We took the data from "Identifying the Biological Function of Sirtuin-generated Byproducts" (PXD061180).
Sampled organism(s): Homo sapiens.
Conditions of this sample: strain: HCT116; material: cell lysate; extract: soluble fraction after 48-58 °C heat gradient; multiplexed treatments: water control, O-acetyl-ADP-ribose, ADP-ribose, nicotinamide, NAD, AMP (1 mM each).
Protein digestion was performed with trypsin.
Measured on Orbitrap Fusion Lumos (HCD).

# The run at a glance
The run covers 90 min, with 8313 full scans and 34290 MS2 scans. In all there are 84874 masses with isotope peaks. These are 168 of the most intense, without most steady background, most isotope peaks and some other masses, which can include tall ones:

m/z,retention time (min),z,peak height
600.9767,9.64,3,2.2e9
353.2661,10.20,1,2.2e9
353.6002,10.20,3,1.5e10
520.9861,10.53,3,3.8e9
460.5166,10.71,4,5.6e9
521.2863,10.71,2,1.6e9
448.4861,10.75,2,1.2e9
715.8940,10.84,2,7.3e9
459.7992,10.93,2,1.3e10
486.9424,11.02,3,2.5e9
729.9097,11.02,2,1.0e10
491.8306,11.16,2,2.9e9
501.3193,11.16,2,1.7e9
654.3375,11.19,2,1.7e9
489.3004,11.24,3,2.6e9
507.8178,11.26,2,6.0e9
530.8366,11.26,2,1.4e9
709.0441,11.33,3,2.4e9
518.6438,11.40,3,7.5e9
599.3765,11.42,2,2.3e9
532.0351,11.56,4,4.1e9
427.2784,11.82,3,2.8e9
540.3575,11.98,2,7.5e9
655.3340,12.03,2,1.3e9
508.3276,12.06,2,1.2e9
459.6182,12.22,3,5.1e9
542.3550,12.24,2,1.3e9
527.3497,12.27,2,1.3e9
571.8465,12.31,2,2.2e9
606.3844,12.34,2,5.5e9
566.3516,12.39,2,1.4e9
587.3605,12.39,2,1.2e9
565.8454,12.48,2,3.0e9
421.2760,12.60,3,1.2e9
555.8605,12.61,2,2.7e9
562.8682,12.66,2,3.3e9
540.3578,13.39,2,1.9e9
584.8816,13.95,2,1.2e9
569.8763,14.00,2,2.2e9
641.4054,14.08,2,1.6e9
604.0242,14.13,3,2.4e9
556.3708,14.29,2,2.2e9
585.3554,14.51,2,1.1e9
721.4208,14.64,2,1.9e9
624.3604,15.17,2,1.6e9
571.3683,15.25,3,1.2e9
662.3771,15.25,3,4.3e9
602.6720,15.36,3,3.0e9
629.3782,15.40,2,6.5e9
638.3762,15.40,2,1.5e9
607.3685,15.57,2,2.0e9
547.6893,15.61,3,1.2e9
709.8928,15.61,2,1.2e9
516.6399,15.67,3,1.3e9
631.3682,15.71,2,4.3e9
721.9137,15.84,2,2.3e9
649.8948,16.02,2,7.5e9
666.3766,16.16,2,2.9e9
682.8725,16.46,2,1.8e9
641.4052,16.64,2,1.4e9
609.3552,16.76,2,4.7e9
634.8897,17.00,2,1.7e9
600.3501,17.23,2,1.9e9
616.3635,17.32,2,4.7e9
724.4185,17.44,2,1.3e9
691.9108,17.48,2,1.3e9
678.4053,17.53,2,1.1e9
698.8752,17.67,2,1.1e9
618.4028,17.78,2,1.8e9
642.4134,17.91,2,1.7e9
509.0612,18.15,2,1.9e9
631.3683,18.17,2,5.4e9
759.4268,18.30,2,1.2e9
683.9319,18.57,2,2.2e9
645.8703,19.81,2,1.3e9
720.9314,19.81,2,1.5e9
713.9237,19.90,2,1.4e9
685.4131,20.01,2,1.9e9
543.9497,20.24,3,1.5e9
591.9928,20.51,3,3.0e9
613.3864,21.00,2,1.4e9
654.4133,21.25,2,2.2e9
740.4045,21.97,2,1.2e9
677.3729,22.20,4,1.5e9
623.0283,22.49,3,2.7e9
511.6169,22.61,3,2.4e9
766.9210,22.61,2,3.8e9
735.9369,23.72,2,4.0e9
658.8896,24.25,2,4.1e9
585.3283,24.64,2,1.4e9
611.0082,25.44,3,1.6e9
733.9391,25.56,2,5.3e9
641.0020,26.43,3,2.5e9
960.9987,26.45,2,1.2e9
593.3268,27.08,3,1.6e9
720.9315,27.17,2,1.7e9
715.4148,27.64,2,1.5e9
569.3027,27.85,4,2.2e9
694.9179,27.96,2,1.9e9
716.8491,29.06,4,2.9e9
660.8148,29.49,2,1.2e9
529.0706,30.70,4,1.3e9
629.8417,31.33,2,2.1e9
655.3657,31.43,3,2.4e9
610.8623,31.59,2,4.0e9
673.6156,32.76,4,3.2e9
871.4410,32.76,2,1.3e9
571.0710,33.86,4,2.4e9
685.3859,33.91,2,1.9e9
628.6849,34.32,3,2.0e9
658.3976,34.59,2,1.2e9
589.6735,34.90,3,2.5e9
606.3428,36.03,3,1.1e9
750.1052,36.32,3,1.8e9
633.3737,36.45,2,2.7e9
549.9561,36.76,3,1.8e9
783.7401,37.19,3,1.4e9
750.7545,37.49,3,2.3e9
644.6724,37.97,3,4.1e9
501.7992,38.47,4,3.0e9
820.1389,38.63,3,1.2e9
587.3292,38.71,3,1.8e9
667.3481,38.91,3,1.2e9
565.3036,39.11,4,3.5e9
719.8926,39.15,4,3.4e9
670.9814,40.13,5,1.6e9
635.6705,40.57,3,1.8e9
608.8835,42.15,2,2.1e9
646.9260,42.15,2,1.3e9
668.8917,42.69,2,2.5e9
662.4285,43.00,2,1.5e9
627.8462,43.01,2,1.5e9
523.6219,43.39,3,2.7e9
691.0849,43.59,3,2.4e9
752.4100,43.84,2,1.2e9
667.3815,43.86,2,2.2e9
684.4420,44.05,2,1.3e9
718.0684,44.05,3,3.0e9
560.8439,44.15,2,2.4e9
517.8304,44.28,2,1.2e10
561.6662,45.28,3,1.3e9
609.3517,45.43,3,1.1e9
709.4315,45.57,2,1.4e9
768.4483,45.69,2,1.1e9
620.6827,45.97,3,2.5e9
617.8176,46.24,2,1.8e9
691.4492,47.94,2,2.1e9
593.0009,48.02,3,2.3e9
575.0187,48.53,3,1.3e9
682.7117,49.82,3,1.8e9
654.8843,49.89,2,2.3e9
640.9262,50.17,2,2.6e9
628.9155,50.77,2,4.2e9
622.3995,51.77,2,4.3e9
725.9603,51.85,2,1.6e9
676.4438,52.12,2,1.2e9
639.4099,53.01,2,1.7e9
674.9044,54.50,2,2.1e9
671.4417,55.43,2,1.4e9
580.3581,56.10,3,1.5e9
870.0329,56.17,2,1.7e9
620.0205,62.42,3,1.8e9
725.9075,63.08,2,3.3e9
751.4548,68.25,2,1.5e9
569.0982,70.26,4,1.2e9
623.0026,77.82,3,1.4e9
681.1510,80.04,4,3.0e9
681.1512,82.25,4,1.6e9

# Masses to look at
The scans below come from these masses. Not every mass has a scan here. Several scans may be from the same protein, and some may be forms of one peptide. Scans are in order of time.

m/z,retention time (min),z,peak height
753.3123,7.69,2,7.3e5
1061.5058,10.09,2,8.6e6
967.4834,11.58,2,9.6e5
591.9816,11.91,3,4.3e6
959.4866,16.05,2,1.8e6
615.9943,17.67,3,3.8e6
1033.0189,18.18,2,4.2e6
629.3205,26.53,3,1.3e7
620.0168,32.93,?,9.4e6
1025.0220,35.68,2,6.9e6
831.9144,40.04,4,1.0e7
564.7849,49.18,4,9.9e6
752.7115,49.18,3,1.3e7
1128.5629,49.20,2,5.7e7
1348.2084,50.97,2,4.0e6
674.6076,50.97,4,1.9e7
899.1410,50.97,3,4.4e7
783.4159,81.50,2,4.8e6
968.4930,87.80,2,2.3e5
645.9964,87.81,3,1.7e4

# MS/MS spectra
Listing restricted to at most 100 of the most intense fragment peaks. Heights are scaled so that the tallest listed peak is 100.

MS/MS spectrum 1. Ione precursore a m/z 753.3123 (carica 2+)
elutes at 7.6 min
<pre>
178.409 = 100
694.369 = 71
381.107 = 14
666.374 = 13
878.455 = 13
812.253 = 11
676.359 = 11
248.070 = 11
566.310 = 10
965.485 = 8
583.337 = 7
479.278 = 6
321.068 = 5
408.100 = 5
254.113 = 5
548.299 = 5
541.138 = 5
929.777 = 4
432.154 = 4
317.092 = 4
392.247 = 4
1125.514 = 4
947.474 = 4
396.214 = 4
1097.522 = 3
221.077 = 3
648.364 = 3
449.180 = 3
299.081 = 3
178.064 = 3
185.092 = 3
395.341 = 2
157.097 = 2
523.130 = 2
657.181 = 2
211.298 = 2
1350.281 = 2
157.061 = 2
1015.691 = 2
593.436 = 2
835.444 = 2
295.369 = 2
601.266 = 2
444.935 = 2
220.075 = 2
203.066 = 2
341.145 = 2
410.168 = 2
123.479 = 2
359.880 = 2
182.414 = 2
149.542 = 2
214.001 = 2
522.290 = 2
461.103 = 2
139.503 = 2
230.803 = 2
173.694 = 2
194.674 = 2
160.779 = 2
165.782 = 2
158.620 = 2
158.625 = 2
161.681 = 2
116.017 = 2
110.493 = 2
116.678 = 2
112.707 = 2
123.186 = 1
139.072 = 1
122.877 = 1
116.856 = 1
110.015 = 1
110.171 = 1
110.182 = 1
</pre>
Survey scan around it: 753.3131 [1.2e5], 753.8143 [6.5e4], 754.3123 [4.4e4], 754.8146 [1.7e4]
Assignment: (tmtpro)-SSSQPSSC(cam)C(cam)SD
Assignment confidence: 99%
Competing matches: none close
Labelled peaks:
221.077  y2
381.107  y3
541.138  y4
812.253  y7
392.247  b1
479.278  b2
566.310  b3
694.369  b4
878.455  b6
965.485  b7
1125.514  b8
203.066  y2-H2O
523.130  y4-H2O
548.299  b3-H2O
676.359  b4-H2O
947.474  b7-H2O
666.374  a4
1097.522  a8
157.097  PS-CO internal
185.092  PS internal
220.075  SC(cam)-CO internal
248.070  SC(cam) internal
321.068  C(cam)C(cam) internal
408.100  SC(cam)C(cam) internal
432.154  PSSC(cam) internal

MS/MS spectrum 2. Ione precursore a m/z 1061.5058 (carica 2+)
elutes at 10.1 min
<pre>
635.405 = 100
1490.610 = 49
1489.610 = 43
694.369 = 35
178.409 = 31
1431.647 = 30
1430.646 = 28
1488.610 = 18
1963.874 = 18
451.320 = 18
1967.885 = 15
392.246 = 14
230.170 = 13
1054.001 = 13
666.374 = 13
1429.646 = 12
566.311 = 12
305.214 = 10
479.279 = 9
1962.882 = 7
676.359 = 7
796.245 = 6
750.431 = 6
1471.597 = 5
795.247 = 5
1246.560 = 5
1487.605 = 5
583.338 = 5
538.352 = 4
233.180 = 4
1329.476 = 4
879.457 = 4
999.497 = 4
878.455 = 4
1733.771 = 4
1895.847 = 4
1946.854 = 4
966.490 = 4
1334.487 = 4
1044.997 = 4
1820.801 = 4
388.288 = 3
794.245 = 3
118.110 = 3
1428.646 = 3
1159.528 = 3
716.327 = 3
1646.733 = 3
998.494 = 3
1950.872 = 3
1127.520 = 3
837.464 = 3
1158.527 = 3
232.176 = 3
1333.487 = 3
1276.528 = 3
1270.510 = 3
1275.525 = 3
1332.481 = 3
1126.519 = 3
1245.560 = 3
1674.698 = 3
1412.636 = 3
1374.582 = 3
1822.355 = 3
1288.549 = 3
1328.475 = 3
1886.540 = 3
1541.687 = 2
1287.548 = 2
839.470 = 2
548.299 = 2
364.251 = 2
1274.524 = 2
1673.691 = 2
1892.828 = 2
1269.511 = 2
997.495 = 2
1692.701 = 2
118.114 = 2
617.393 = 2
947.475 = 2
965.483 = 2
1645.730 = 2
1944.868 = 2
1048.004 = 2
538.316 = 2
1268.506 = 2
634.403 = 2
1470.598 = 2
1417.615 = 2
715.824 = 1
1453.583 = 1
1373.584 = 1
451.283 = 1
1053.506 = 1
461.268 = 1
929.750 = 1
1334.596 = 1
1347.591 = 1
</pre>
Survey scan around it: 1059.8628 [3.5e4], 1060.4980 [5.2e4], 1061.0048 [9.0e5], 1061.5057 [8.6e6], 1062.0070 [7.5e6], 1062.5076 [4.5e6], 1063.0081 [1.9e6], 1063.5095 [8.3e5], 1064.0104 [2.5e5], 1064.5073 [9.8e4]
Against scan 1, the neutral mass is about 616.39 Da heavier. Shared peaks include that scan's b1, b2, b3, b4, b6 and b7. Moved by the same mass: scan 1's y2 to 837.464 (y5 here), y3 to 997.495 (y6 here), y7 to 1428.646 (y10 here).
Assignment: (tmtpro)-SSSQPSSC(cam)C(cam)SDPSK(tmtpro)
Assignment confidence: 99%
Competing matches: none close
Labelled peaks:
451.320  y1
538.352  y2
635.405  y3
750.431  y4
837.464  y5
997.495  y6
1428.646  y10
392.246  b1
479.279  b2
566.311  b3
694.369  b4
878.455  b6
965.483  b7
1487.605  b11
617.393  y3-H2O
461.268  b2-H2O
548.299  b3-H2O
676.359  b4-H2O
947.475  b7-H2O
364.251  a1
451.283  a2
538.316  a3
666.374  a4
305.214  cleaved tag
879.457  b6 iso1

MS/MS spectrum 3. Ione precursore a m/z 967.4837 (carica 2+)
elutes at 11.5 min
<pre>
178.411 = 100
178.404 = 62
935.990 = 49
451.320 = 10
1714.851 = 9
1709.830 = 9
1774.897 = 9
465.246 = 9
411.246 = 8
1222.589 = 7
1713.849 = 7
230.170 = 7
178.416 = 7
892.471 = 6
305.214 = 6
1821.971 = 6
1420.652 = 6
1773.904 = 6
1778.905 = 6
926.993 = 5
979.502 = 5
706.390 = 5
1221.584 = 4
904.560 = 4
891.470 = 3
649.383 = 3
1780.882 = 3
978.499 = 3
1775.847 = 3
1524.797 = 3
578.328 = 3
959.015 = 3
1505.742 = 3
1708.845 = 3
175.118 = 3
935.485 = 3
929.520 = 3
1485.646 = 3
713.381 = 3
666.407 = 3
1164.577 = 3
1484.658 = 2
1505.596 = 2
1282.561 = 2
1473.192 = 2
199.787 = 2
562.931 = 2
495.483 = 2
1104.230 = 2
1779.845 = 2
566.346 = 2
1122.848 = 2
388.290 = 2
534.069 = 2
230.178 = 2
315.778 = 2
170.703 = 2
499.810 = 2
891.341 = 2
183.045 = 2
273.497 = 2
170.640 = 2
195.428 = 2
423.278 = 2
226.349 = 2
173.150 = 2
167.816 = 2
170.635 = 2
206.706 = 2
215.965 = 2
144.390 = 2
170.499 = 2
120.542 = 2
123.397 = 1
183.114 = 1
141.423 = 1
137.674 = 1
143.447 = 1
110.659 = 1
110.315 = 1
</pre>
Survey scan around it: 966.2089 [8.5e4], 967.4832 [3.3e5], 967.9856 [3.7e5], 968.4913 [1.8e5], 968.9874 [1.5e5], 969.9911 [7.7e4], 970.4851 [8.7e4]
Assignment: (tmtpro)-C(cam)LQGQSGADM(ox)DK(tmtpro)
Assignment confidence: 85%
Competing matches: none close
Labelled peaks:
451.320  y1
566.346  y2
713.381  y3
465.246  b1
578.328  b2
706.390  b3
891.470  b5
978.499  b6
1221.584  b9
649.383  y3-CH4SO
892.471  y6-CH4SO
979.502  y7-CH4SO
1164.577  y9-CH4SO
935.485  precursor-CH4SO++
305.214  cleaved tag

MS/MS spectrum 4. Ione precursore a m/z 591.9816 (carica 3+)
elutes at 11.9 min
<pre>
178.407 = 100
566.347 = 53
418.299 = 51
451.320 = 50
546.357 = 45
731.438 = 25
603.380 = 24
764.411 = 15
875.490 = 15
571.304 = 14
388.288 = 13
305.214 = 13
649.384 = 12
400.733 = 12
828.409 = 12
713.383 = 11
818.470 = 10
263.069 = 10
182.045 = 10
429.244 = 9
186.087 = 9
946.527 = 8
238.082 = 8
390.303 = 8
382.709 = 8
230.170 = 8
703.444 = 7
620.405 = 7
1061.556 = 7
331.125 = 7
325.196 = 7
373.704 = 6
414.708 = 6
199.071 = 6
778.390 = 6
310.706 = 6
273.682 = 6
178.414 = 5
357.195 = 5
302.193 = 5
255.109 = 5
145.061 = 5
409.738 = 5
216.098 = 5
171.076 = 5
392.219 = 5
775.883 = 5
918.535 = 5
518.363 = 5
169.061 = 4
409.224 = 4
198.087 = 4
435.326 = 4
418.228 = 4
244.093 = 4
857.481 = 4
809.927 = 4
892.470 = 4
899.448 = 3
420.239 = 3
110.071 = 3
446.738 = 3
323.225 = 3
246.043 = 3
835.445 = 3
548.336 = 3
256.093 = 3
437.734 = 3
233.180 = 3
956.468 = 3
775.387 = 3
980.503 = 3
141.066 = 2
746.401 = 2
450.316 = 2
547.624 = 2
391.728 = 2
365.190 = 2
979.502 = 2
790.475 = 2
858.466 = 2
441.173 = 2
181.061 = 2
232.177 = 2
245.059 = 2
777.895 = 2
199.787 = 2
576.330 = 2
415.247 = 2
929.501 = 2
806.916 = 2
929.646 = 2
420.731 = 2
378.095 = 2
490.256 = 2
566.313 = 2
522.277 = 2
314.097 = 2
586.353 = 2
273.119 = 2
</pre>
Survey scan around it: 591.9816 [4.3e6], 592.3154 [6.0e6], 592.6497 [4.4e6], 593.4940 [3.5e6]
Against scan 3, this peptide measures about 160.03 Da lighter. Recurring here: scan 3's y1, y2 and y3. Shifted by that mass: that scan's b2 to 418.299 (b1 here), b3 to 546.357 (b2 here), b5 to 731.438 (b4 here), b6 to 818.470 (b5 here), b9 to 1061.556 (b8 here).
Assignment: (tmtpro)-LQGQSGADM(ox)DK(tmtpro)
Assignment confidence: 99%
Competing matches: none close
Labelled peaks:
451.320  y1
566.347  y2
713.383  y3
357.195  y3++
828.409  y4
414.708  y4++
899.448  y5
956.468  y6
418.299  b1
546.357  b2
603.380  b3
731.438  b4
818.470  b5
875.490  b6
946.527  b7
1061.556  b8
548.336  y2-H2O
649.384  y3-CH4SO
325.196  y3-CH4SO++
764.411  y4-CH4SO
382.709  y4-CH4SO++
835.445  y5-CH4SO
892.470  y6-CH4SO
979.502  y7-CH4SO
586.353  b3-NH3
857.481  b6-H2O
858.466  b6-NH3
929.501  b7-NH3
390.303  a1
518.363  a2
703.444  a4
790.475  a5
918.535  a7
145.061  SG internal
186.087  QG internal
198.087  QS-H2O internal
216.098  QS internal
244.093  GAD internal
255.109  GQS-H2O internal
263.069  DM(ox) internal
273.119  GQS internal
331.125  SGAD internal
378.095  DM(ox)D internal
305.214  cleaved tag
980.503  y7-CH4SO iso1

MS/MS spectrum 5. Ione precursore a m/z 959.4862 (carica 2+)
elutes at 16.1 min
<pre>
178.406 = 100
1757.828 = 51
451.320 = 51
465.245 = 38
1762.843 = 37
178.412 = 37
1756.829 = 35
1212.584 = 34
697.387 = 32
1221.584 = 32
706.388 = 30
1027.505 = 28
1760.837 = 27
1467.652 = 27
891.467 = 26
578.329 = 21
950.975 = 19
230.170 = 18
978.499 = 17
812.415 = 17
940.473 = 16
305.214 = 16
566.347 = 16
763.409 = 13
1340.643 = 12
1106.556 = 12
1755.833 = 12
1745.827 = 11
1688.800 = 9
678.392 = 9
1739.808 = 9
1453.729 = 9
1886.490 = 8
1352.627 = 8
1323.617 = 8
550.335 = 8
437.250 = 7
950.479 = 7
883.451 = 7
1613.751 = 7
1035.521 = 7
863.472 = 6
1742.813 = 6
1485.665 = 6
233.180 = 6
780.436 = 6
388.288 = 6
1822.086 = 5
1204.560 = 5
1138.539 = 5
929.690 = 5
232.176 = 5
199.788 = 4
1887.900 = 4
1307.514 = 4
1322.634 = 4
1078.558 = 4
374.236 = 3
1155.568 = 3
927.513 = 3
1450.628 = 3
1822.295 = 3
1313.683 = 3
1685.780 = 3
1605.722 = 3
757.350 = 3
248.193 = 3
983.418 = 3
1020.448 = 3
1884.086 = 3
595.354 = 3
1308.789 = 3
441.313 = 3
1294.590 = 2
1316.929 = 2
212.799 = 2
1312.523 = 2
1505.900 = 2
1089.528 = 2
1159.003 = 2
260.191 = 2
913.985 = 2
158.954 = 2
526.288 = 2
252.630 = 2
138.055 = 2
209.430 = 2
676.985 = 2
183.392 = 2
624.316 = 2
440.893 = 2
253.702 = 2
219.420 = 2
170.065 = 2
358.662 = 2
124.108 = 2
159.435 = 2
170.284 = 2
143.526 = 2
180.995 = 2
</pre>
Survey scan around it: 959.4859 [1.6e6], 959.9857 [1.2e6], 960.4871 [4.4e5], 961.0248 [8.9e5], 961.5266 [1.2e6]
Relative to scan 3, the neutral mass is about 15.99 Da lighter. Recurring here: scan 3's b1, b2, b3, b5, b6, b9, y1 and y2. Shifted by that mass: that scan's y3 to 697.387.
Assignment: (tmtpro)-C(cam)LQGQSGADMDK(tmtpro)
Assignment confidence: 99%
Competing matches: none close
Labelled peaks:
451.320  y1
566.347  y2
697.387  y3
812.415  y4
883.451  y5
940.473  y6
1027.505  y7
1155.568  y8
1212.584  y9
1340.643  y10
1453.729  y11
465.245  b1
578.329  b2
706.388  b3
763.409  b4
891.467  b5
978.499  b6
1035.521  b7
1106.556  b8
1221.584  b9
1352.627  b10
1467.652  b11
1138.539  y8-NH3
1322.634  y10-H2O
1323.617  y10-NH3
1089.528  b8-NH3
1204.560  b9-NH3
1450.628  b11-NH3
437.250  a1
550.335  a2
678.392  a3
863.472  a5
1078.558  a8
950.479  precursor-H2O++
950.975  precursor-NH3++
305.214  cleaved tag

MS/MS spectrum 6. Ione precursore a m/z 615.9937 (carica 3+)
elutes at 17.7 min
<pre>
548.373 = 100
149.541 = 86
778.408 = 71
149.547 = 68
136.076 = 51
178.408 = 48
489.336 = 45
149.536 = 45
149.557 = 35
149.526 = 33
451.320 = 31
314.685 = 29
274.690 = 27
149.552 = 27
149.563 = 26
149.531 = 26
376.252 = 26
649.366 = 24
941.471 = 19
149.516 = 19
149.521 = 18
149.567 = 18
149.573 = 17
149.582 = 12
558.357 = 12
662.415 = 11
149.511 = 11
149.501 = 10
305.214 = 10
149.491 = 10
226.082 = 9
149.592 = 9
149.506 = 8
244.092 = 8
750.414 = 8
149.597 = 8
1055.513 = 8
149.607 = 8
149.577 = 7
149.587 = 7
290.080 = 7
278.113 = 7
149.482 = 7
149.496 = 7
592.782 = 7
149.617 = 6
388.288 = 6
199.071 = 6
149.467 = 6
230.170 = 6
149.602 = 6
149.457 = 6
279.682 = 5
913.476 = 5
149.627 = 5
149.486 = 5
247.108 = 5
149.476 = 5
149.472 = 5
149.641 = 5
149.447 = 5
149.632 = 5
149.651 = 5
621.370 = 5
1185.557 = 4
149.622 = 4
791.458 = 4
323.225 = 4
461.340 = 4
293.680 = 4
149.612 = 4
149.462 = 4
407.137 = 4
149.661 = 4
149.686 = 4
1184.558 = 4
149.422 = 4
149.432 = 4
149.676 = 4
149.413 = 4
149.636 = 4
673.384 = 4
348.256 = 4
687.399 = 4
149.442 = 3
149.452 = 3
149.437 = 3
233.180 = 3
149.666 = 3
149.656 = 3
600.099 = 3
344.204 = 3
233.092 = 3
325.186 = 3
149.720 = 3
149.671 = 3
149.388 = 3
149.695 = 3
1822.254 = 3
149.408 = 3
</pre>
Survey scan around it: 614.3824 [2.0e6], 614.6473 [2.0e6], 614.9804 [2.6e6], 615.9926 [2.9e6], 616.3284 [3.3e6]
Assignment: (tmtpro)-AIC(cam)EYNENPK(tmtpro)
Assignment confidence: 99%
Competing matches: none close
Labelled peaks:
451.320  y1
548.373  y2
274.690  y2++
662.415  y3
791.458  y4
376.252  b1
489.336  b2
649.366  b3
778.408  b4
941.471  b5
1055.513  b6
1184.558  b7
348.256  a1
461.340  a2
621.370  a3
750.414  a4
913.476  a5
136.076  imm(Y)
305.214  cleaved tag
1185.557  b7 iso1

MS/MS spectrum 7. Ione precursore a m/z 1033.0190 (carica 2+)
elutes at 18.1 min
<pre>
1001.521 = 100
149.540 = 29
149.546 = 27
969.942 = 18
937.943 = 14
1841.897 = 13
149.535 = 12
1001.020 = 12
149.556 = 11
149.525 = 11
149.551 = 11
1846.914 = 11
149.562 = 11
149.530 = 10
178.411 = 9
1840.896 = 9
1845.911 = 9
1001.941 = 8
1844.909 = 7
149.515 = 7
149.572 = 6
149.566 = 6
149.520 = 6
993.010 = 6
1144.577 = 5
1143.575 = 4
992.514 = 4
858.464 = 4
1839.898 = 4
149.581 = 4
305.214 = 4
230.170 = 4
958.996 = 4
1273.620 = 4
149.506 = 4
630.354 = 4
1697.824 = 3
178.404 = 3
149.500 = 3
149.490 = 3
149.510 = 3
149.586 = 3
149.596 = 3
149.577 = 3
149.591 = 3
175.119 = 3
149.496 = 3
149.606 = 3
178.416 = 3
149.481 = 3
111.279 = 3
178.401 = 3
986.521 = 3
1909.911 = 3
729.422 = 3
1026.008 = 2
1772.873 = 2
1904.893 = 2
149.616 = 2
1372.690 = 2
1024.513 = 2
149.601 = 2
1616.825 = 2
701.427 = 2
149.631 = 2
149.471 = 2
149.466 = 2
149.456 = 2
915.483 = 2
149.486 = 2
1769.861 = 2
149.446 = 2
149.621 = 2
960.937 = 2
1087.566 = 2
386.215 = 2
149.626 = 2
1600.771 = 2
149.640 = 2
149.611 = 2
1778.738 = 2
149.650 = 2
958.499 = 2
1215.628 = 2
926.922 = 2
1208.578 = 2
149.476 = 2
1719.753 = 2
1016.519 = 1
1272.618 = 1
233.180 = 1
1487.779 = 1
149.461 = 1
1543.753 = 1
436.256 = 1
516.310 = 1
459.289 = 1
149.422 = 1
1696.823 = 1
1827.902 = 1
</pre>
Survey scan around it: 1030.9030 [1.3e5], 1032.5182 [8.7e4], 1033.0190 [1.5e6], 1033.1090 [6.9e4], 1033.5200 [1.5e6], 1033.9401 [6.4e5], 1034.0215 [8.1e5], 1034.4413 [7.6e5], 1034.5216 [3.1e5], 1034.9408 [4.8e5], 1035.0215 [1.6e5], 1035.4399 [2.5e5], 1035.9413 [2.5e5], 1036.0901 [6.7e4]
Assignment: (tmtpro)-PGGNVEGATQSLAEQM(ox)R
Assignment confidence: 90%
Competing matches: none close
Labelled peaks:
175.119  y1
459.289  b2
516.310  b3
630.354  b4
729.422  b5
858.464  b6
915.483  b7
986.521  b8
1087.566  b9
1215.628  b10
386.215  y3-CH4SO
1143.575  y11-CH4SO
1272.618  y12-CH4SO
701.427  a5
1001.020  precursor-CH4SO++
1024.513  precursor-NH3++
305.214  cleaved tag
1144.577  y11-CH4SO iso1

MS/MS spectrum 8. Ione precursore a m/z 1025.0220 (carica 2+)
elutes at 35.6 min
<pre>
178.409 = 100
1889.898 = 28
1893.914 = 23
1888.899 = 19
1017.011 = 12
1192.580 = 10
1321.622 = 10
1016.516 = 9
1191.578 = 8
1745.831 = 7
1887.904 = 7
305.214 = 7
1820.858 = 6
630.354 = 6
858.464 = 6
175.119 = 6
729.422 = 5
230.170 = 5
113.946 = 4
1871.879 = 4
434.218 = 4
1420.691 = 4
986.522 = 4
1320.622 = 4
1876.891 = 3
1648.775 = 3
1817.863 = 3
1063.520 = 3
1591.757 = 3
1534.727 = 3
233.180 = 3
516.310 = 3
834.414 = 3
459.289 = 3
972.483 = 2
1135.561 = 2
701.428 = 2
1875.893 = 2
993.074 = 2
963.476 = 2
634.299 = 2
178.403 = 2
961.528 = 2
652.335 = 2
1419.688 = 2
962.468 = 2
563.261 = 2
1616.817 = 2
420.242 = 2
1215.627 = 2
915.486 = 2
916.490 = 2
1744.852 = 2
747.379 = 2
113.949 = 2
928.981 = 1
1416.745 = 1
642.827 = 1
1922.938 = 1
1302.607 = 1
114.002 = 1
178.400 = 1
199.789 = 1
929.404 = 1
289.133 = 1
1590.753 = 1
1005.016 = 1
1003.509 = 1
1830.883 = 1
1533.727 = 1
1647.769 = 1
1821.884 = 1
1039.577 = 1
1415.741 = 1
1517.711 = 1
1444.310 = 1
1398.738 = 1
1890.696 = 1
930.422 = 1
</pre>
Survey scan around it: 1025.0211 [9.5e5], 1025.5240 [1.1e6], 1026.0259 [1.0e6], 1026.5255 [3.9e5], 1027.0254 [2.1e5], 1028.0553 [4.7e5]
Against scan 7, this peptide measures about 15.99 Da lighter. Shared peaks include scan 7's b3, b4, b5, b6, b7, b8, b10 and y1.
Assignment: (tmtpro)-PGGNVEGATQSLAEQMR
Assignment confidence: 99%
Competing matches: none close
Labelled peaks:
175.119  y1
434.218  y3
563.261  y4
634.299  y5
747.379  y6
834.414  y7
962.468  y8
1063.520  y9
1191.578  y11
1320.622  y12
1419.688  y13
1533.727  y14
1590.753  y15
1647.769  y16
459.289  b2
516.310  b3
630.354  b4
729.422  b5
858.464  b6
915.486  b7
986.522  b8
1215.627  b10
1415.741  b12
289.133  y2-NH3
1302.607  y12-H2O
701.428  a5
1016.516  precursor-NH3++
305.214  cleaved tag
916.490  b7 iso1
963.476  y8 iso1
1017.011  precursor-NH3++ iso1
1192.580  y11 iso1
1416.745  b12 iso1

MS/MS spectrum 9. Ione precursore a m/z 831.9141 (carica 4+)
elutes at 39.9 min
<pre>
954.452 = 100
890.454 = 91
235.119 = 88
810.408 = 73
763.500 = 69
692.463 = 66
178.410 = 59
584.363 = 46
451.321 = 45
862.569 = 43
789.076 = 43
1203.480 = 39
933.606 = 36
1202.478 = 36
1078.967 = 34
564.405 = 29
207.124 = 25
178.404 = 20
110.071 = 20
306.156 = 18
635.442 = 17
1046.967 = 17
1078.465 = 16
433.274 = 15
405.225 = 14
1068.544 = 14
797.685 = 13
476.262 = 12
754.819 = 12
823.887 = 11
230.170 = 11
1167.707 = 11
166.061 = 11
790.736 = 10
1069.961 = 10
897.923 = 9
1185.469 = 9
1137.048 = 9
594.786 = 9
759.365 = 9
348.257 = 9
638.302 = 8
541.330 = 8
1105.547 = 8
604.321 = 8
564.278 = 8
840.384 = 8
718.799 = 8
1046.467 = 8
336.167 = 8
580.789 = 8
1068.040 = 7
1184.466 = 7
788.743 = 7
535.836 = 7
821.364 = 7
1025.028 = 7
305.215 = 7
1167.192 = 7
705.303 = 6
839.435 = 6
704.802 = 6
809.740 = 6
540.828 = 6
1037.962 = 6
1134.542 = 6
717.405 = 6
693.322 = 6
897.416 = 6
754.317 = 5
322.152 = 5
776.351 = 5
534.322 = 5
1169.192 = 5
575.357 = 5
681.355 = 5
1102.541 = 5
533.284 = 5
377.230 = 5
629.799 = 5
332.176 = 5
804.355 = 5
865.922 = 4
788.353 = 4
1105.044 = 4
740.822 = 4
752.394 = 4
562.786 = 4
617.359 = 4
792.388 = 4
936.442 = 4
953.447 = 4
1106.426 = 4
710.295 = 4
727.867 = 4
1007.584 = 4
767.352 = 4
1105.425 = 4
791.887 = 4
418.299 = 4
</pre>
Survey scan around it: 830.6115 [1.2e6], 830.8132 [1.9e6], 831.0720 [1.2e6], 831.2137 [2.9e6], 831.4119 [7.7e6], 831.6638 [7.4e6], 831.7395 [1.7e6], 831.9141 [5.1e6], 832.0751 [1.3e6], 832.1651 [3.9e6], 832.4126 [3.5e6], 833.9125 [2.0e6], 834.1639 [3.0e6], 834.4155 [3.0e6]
Assignment: (tmtpro)-QTM(ox)ASDPHSLEEFC(cam)SDPHAVAGALK(tmtpro) selected as M+2
Assignment confidence: 99%
Competing matches: none close
Labelled peaks:
451.321  y1
564.405  y2
635.442  y3
692.463  y4
763.500  y5
862.569  y6
933.606  y7
535.836  y8++
1167.707  y9
584.363  y9++
1068.040  y17++
433.274  b1
534.322  b2
681.355  b3
752.394  b4
954.452  b6
594.786  b8++
638.302  b9++
759.365  b11++
823.887  b12++
897.416  b13++
1078.465  b16++
617.359  b3-CH4SO
890.454  b6-CH4SO
936.442  b6-H2O
1069.961  b16-NH3++
306.156  PHA internal
322.152  PHS internal
405.225  PHAV internal
476.262  PHAVA internal
533.284  PHAVAG internal
564.278  PHSLE internal
693.322  PHSLEE internal
110.071  imm(H)
305.215  cleaved tag
897.923  b13++ iso1
1068.544  y17++ iso1
1078.967  b16++ iso1

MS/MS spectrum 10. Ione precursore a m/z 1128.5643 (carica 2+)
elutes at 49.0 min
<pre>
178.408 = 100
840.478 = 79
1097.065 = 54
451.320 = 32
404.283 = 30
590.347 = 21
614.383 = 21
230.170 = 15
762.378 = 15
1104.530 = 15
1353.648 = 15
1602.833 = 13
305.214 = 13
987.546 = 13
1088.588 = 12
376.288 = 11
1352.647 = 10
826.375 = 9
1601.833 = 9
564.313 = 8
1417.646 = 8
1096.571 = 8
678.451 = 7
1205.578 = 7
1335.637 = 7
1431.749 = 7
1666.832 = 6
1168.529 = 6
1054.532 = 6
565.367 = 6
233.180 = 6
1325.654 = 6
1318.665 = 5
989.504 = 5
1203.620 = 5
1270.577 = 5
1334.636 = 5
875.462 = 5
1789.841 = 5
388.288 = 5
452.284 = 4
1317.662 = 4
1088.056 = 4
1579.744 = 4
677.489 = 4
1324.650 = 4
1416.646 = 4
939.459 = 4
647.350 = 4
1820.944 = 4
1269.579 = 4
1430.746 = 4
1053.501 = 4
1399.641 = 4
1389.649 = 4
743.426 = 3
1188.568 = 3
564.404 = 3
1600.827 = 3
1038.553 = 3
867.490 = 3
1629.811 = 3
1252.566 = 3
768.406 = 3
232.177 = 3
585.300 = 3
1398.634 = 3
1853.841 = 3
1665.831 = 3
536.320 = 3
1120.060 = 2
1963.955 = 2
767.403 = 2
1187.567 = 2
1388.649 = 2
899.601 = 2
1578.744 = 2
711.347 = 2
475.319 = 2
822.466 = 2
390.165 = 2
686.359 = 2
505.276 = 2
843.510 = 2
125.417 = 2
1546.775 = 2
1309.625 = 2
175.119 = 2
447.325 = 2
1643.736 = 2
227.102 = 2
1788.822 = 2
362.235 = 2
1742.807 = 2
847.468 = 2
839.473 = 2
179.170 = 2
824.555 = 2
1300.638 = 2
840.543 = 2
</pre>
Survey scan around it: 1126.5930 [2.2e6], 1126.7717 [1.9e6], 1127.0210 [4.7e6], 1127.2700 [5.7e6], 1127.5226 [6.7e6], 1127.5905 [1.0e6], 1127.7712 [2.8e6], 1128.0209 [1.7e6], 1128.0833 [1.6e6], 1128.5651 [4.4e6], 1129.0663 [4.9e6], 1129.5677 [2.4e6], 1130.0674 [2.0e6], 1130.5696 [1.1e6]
Assignment: (tmtpro)-VC(cam)M(ox)DLNDTFPEYK(tmtpro)
Assignment confidence: 99%
Competing matches: none close
Labelled peaks:
451.320  y1
614.383  y2
743.426  y3
840.478  y4
987.546  y5
1088.588  y6
1203.620  y7
1317.662  y8
1430.746  y9
404.283  b1
564.313  b2
711.347  b3
826.375  b4
939.459  b5
1053.501  b6
1168.529  b7
1269.579  b8
1416.646  b9
822.466  y4-H2O
1300.638  y8-NH3
647.350  b3-CH4SO
762.378  b4-CH4SO
875.462  b5-CH4SO
989.504  b6-CH4SO
1104.530  b7-CH4SO
1205.578  b8-CH4SO
1352.647  b9-CH4SO
1398.634  b9-H2O
1578.744  b11-CH4SO
376.288  a1
536.320  a2
1388.649  a9
390.165  PEY internal
305.214  cleaved tag
1270.577  b8 iso1
1318.665  y8 iso1
1353.648  b9-CH4SO iso1
1389.649  a9 iso1
1399.641  b9-H2O iso1
1431.749  y9 iso1
1579.744  b11-CH4SO iso1

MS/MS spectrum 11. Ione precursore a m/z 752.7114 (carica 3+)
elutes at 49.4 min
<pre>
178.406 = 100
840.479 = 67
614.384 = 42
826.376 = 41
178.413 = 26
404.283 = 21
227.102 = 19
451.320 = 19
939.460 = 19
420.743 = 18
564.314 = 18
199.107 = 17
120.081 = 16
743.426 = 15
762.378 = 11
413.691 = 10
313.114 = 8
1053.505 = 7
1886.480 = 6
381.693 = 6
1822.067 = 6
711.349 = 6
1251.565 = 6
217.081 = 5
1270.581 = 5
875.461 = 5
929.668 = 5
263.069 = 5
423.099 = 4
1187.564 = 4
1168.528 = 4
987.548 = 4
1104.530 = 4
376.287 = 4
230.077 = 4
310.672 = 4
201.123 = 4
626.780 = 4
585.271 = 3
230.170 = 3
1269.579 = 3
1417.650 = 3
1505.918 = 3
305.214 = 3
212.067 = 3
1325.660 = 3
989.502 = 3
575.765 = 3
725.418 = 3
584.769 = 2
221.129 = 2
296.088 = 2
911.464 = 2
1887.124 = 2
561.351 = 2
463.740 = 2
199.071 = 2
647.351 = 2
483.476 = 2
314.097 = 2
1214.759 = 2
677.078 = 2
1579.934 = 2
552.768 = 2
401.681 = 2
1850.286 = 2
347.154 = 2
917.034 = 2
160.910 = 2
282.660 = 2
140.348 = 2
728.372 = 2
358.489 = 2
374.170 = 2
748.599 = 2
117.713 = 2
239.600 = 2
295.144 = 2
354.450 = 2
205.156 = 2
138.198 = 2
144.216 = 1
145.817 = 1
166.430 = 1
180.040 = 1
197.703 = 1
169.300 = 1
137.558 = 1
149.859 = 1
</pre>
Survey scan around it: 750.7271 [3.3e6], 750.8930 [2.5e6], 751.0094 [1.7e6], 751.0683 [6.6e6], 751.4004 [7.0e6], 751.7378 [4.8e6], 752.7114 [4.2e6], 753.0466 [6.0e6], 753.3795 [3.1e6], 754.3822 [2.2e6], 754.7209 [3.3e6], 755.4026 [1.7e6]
Same neutral mass as scan 10, in a different charge state and at about the same time. The peaks in common include scan 10's b6, b7, b8, y1, y2, y3, y4 and y5.
Assignment: (tmtpro)-VC(cam)M(ox)DLNDTFPEYK(tmtpro)
Assignment confidence: 99%
Competing matches: none close
Labelled peaks:
451.320  y1
614.384  y2
743.426  y3
840.479  y4
420.743  y4++
987.548  y5
404.283  b1
564.314  b2
711.349  b3
826.376  b4
939.460  b5
1053.505  b6
1168.528  b7
1269.579  b8
725.418  y3-H2O
647.351  b3-CH4SO
762.378  b4-CH4SO
875.461  b5-CH4SO
989.502  b6-CH4SO
1104.530  b7-CH4SO
1251.565  b8-H2O
376.287  a1
911.464  a5
199.071  DT-H2O internal
199.107  PE-CO internal
217.081  DT internal
227.102  PE internal
230.077  ND internal
263.069  M(ox)D internal
374.170  FPE internal
423.099  C(cam)M(ox)D internal
120.081  imm(F)
305.214  cleaved tag
1270.581  b8 iso1

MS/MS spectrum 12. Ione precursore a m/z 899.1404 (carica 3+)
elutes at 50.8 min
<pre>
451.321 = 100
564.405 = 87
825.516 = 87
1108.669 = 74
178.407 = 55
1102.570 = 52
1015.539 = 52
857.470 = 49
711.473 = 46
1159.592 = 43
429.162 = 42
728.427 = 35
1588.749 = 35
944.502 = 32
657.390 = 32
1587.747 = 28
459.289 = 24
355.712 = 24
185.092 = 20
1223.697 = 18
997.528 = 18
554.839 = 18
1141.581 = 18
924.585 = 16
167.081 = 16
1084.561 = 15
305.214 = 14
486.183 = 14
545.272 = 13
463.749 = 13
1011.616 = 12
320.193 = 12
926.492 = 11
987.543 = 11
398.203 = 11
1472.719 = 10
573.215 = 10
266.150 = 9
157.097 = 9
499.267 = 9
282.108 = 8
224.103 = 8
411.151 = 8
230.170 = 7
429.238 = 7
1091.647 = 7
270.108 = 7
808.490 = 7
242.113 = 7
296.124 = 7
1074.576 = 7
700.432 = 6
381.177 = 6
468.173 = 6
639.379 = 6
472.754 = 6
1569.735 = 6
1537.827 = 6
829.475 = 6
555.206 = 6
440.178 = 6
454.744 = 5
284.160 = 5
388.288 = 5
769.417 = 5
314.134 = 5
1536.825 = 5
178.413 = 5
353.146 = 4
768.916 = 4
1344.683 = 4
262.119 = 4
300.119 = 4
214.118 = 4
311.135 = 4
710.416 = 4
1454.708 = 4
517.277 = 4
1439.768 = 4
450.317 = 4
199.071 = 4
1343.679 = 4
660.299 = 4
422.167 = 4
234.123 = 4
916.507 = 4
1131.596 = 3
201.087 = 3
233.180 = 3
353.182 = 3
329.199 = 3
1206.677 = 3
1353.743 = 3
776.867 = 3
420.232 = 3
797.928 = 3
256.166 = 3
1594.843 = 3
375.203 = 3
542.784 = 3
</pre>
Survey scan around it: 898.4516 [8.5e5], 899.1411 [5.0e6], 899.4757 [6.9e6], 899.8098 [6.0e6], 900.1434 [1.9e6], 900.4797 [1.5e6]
Assignment: (tmtpro)-PGPTAESASGPSEDPSVNFLK(tmtpro)
Assignment confidence: 99%
Competing matches: none close
Labelled peaks:
451.321  y1
564.405  y2
711.473  y3
825.516  y4
924.585  y5
1011.616  y6
1108.669  y7
554.839  y7++
1223.697  y8
1439.768  y10
1536.825  y11
768.916  y11++
459.289  b2
657.390  b4
728.427  b5
857.470  b6
944.502  b7
1015.539  b8
1102.570  b9
1159.592  b10
1343.679  b12
1472.719  b13
1587.747  b14
808.490  y4-NH3
1091.647  y7-NH3
1206.677  y8-NH3
639.379  b4-H2O
710.416  b5-H2O
926.492  b7-H2O
997.528  b8-H2O
1084.561  b9-H2O
1141.581  b10-H2O
1454.708  b13-H2O
1569.735  b14-H2O
700.432  a5
829.475  a6
916.507  a7
987.543  a8
1074.576  a9
1131.596  a10
157.097  PS-CO internal
167.081  PS-H2O internal
185.092  PS internal
201.087  AE internal
214.118  VN internal
224.103  SGP-H2O internal
234.123  NF-CO internal
242.113  SGP internal
262.119  NF internal
266.150  PSV-H2O internal
282.108  DPS-H2O internal
284.160  PSV internal
296.124  PSE-H2O internal
300.119  DPS internal
314.134  PSE internal
375.203  NFL internal
398.203  PSVN internal
429.162  PSED internal
545.272  PSVNF internal
305.214  cleaved tag
769.417  y11++ iso1
1344.683  b12 iso1
1537.827  y11 iso1
1588.749  b14 iso1

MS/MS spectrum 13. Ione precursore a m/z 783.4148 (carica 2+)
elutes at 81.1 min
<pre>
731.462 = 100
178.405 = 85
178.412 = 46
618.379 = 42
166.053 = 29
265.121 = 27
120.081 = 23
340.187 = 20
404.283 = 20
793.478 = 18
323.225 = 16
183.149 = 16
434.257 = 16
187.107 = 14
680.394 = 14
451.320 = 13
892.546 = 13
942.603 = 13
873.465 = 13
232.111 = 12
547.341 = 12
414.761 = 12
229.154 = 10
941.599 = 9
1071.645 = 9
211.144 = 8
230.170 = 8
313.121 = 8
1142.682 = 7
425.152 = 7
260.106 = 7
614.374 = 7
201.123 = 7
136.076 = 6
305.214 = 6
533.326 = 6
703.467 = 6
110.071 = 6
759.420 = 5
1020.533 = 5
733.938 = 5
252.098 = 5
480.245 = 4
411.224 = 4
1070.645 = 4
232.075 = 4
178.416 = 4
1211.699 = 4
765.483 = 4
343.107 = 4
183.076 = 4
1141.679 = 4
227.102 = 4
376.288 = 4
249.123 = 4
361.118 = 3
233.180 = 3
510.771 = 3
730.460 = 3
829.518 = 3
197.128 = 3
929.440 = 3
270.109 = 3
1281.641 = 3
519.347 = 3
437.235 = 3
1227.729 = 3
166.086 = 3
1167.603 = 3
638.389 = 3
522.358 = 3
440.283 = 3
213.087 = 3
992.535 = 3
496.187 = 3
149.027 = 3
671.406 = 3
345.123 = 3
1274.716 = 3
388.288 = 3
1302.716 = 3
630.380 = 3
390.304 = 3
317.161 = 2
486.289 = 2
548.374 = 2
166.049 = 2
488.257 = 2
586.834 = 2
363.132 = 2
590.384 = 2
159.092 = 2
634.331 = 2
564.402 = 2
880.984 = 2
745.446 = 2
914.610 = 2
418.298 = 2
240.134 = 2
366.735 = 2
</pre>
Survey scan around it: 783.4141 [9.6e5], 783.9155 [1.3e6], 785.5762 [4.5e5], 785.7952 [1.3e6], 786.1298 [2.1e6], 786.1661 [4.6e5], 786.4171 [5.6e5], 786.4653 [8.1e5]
Assignment: (tmtpro)-EIALPIEAC(cam)VM(ox)
Assignment confidence: 99%
Competing matches: none close
Labelled peaks:
166.053  y1
265.121  y2
425.152  y3
496.187  y4
434.257  b1
547.341  b2
618.379  b3
731.462  b4
941.599  b6
1070.645  b7
1141.679  b8
201.123  y2-CH4SO
519.347  a2
590.384  a3
703.467  a4
340.187  PIE internal
343.107  EAC(cam)-H2O internal
361.118  EAC(cam) internal
411.224  PIEA internal
305.214  cleaved tag

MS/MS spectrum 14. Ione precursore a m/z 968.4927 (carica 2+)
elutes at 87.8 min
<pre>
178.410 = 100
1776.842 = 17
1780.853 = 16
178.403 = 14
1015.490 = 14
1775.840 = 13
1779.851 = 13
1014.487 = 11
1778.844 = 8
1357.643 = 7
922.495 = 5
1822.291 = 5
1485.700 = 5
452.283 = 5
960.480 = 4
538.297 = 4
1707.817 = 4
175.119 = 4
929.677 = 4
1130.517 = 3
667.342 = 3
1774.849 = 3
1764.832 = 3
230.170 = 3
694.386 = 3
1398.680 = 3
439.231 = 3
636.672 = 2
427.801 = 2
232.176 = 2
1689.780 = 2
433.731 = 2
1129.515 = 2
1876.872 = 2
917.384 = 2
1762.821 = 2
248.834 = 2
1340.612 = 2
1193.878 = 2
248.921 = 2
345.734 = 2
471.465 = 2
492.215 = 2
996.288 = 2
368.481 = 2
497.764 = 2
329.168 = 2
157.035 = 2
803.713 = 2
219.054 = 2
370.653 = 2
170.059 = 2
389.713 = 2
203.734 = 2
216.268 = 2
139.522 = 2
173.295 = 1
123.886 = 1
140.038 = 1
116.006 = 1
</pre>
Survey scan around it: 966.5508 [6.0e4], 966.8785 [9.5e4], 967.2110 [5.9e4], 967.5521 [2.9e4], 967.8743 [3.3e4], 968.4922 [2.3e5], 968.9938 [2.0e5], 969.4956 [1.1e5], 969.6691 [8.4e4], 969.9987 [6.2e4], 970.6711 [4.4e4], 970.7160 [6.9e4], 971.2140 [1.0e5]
Assignment: (tmtpro)-FQNIDFAEEVYTR
Assignment confidence: 90%
Competing matches: none close
Labelled peaks:
175.119  y1
439.231  y3
538.297  y4
667.342  y5
1014.487  y8
1129.515  y9
452.283  b1
694.386  b3
922.495  b5
1398.680  b9

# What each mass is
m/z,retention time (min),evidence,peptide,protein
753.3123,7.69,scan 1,(tmtpro)-SSSQPSSC(cam)C(cam)SD,SQSTM1
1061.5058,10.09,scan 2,(tmtpro)-SSSQPSSC(cam)C(cam)SDPSK(tmtpro),SQSTM1
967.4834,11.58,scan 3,(tmtpro)-C(cam)LQGQSGADM(ox)DK(tmtpro),BARGIN (or a close relative)
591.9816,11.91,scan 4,(tmtpro)-LQGQSGADM(ox)DK(tmtpro),BARGIN (or a close relative)
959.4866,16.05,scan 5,(tmtpro)-C(cam)LQGQSGADMDK(tmtpro),BARGIN (or a close relative)
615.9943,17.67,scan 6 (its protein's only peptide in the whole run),(tmtpro)-AIC(cam)EYNENPK(tmtpro),RPGR (rests on one peptide)
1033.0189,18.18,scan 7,(tmtpro)-PGGNVEGATQSLAEQM(ox)R,SQSTM1
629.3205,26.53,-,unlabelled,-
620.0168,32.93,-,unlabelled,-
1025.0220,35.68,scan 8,(tmtpro)-PGGNVEGATQSLAEQMR,SQSTM1
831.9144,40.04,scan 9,(tmtpro)-QTM(ox)ASDPHSLEEFC(cam)SDPHAVAGALK(tmtpro) selected as M+2,BARGIN (or a close relative)
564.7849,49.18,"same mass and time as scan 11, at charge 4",(tmtpro)-VC(cam)M(ox)DLNDTFPEYK(tmtpro),GDA
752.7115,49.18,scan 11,(tmtpro)-VC(cam)M(ox)DLNDTFPEYK(tmtpro),GDA
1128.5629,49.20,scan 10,(tmtpro)-VC(cam)M(ox)DLNDTFPEYK(tmtpro),GDA
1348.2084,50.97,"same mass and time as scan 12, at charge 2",(tmtpro)-PGPTAESASGPSEDPSVNFLK(tmtpro),SQSTM1
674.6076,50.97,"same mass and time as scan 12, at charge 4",(tmtpro)-PGPTAESASGPSEDPSVNFLK(tmtpro),SQSTM1
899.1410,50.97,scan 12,(tmtpro)-PGPTAESASGPSEDPSVNFLK(tmtpro),SQSTM1
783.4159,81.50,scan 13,(tmtpro)-EIALPIEAC(cam)VM(ox),BARGIN (or a close relative)
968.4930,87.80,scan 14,(tmtpro)-FQNIDFAEEVYTR,GDA
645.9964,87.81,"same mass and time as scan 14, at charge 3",(tmtpro)-FQNIDFAEEVYTR,GDA

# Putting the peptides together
- Scans 1, 2, 7, 8 and 12: 4 peptides of Sequestosome-1 (SQSTM1, Q13501). These scans cover residues 218-238 and 282-312 of its 440 residues.
- Scans 3, 4, 5, 9 and 13: 4 peptides of Bargin (BARGIN, Q6ZT62). These scans cover residues 64-75, 296-306 and 333-357 of its 677 residues. Each could also come from a close relative.
- Scans 10, 11 and 14: 2 peptides of Guanine deaminase (GDA, Q9Y2T3). These scans cover residues 114-126 and 169-181 of its 454 residues.